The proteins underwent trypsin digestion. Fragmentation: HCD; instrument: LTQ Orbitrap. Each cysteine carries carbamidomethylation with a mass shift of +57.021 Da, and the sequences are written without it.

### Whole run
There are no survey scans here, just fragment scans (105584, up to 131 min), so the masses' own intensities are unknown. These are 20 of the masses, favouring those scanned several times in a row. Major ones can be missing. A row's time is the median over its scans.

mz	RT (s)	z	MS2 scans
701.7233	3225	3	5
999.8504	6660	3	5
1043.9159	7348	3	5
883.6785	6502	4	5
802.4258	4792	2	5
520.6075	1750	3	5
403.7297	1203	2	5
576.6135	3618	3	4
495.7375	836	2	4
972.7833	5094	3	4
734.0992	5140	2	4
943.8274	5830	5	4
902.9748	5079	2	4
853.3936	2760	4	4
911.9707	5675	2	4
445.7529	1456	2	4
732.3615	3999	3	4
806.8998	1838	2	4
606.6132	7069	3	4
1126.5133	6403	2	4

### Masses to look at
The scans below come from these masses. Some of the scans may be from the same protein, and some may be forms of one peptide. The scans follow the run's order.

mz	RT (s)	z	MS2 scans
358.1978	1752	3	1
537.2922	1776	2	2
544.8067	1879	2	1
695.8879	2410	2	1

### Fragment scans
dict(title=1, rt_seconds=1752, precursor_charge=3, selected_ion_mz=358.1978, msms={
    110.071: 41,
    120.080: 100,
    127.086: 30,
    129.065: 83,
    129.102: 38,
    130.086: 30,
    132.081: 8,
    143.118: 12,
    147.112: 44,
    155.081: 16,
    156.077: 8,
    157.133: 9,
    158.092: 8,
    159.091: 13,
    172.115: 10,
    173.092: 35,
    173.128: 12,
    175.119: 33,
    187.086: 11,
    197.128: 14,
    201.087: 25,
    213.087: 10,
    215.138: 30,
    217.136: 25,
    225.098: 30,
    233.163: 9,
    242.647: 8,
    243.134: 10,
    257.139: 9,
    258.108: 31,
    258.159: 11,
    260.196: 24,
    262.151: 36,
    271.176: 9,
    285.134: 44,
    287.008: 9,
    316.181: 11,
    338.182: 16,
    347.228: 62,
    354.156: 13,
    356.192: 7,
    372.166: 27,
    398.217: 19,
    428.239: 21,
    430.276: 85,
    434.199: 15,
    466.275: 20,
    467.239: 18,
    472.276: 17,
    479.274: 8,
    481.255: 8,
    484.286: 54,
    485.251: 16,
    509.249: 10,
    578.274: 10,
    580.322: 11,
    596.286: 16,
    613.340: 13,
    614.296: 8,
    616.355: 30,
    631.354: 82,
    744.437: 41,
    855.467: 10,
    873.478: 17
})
Assignment: AGAEIFHSLK
Chance of being right: 99%
Assigned peaks:
147.112: y1
260.196: y2
347.228: y3
484.286: y4
242.647: y4++
631.354: y5
316.181: y5++
744.437: y6
873.478: y7
129.065: b2
129.102: y1-H2O
130.086: y1-NH3
466.275: y4-H2O
613.340: y5-H2O
855.467: y7-H2O
428.239: y7-H2O++
173.092: int AE-CO
201.087: int AE
215.138: int EI-CO
225.098: int HS
243.134: int EI
257.139: int FH-CO
258.108: int GAE
285.134: int FH
338.182: int HSL
354.156: int FHS-H2O
372.166: int FHS
398.217: int IFH
485.251: int IFHS
110.071: immonium H
120.080: immonium F

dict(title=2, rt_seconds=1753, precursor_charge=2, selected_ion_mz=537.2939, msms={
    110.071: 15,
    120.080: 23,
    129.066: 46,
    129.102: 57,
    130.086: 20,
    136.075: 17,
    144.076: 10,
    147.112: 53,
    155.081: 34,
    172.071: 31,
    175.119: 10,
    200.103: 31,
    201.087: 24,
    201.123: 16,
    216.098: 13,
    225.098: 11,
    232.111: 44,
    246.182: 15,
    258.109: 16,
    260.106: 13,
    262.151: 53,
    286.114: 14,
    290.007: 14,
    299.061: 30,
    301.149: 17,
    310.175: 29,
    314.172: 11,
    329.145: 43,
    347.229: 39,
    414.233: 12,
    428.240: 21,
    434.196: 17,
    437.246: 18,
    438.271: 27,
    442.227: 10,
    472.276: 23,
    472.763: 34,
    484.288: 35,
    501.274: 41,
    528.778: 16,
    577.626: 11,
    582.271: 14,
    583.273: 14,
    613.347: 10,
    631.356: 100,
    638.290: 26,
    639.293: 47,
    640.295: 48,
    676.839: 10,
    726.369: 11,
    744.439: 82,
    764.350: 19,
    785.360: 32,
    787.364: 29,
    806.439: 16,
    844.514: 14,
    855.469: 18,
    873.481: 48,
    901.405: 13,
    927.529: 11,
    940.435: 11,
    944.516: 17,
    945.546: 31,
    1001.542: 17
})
Assignment: AGAEIFHSLK selected as M+1
Chance of being right: 99%
Assigned peaks:
147.112: y1
347.229: y3
484.288: y4
631.356: y5
744.439: y6
873.481: y7
437.246: y7++
944.516: y8
472.763: y8++
1001.542: y9
501.274: y9++
129.066: b2
200.103: b3
329.145: b4
442.227: b5
129.102: y1-H2O
130.086: y1-NH3
613.347: y5-H2O
855.469: y7-H2O
428.240: y7-H2O++
301.149: a4
414.233: a5
201.087: int AE
201.123: int SL
225.098: int HS
258.109: int GAE
314.172: int AEI
110.071: immonium H
120.080: immonium F

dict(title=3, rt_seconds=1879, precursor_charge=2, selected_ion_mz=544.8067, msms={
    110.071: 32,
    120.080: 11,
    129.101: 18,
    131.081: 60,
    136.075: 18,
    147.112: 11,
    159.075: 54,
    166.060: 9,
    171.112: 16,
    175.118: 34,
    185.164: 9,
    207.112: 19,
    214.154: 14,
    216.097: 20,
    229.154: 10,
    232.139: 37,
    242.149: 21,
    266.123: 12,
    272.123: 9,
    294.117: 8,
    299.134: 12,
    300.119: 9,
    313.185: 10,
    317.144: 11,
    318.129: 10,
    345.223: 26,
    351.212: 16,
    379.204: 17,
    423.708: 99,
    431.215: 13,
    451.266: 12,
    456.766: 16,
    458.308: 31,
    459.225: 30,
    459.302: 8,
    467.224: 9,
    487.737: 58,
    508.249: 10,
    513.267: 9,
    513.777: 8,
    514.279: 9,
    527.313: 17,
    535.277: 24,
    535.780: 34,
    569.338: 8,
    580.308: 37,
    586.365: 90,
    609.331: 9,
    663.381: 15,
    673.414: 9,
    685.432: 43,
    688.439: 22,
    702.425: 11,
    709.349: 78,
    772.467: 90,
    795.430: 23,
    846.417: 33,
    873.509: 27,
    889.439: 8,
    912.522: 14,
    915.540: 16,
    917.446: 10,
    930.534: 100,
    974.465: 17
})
Assignment: SAGTSVQLLGR
Chance of being right: 99%
Assigned peaks:
175.118: y1
232.139: y2
345.223: y3
458.308: y4
586.365: y5
685.432: y6
772.467: y7
873.509: y8
930.534: y9
159.075: b2
216.097: b3
317.144: b4
569.338: y5-NH3
912.522: y9-H2O
456.766: y9-H2O++
299.134: b4-H2O
131.081: a2
171.112: int LG
214.154: int QL-CO
242.149: int QL

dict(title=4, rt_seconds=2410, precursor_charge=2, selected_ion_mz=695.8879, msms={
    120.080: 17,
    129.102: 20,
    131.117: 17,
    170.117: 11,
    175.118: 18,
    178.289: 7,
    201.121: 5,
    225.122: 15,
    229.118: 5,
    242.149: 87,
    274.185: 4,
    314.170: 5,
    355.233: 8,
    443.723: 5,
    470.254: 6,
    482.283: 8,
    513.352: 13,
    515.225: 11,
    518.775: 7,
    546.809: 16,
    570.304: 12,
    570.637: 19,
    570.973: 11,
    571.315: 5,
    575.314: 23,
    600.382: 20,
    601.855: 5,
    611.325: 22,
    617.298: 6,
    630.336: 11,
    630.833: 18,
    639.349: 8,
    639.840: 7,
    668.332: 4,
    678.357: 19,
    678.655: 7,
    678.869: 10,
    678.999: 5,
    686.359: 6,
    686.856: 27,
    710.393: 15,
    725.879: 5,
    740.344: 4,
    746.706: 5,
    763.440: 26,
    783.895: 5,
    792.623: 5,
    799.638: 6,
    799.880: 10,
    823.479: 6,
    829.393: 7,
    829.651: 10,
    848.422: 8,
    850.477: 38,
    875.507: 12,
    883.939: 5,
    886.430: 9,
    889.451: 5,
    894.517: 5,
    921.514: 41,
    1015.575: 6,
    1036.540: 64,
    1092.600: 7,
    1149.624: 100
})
Assignment: LQLDASYSPIKR
Chance of being right: 99%
Assigned peaks:
175.118: y1
513.352: y4
600.382: y5
763.440: y6
850.477: y7
921.514: y8
1036.540: y9
518.775: y9++
1149.624: y10
575.314: y10++
639.349: y11++
242.149: b2
355.233: b3
470.254: b4
630.336: y11-H2O++
630.833: y11-NH3++
225.122: b2-NH3
201.121: int LD-CO
229.118: int LD

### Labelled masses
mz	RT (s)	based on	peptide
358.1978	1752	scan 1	AGAEIFHSLK
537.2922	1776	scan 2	AGAEIFHSLK selected as M+1
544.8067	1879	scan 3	SAGTSVQLLGR
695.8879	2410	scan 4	LQLDASYSPIKR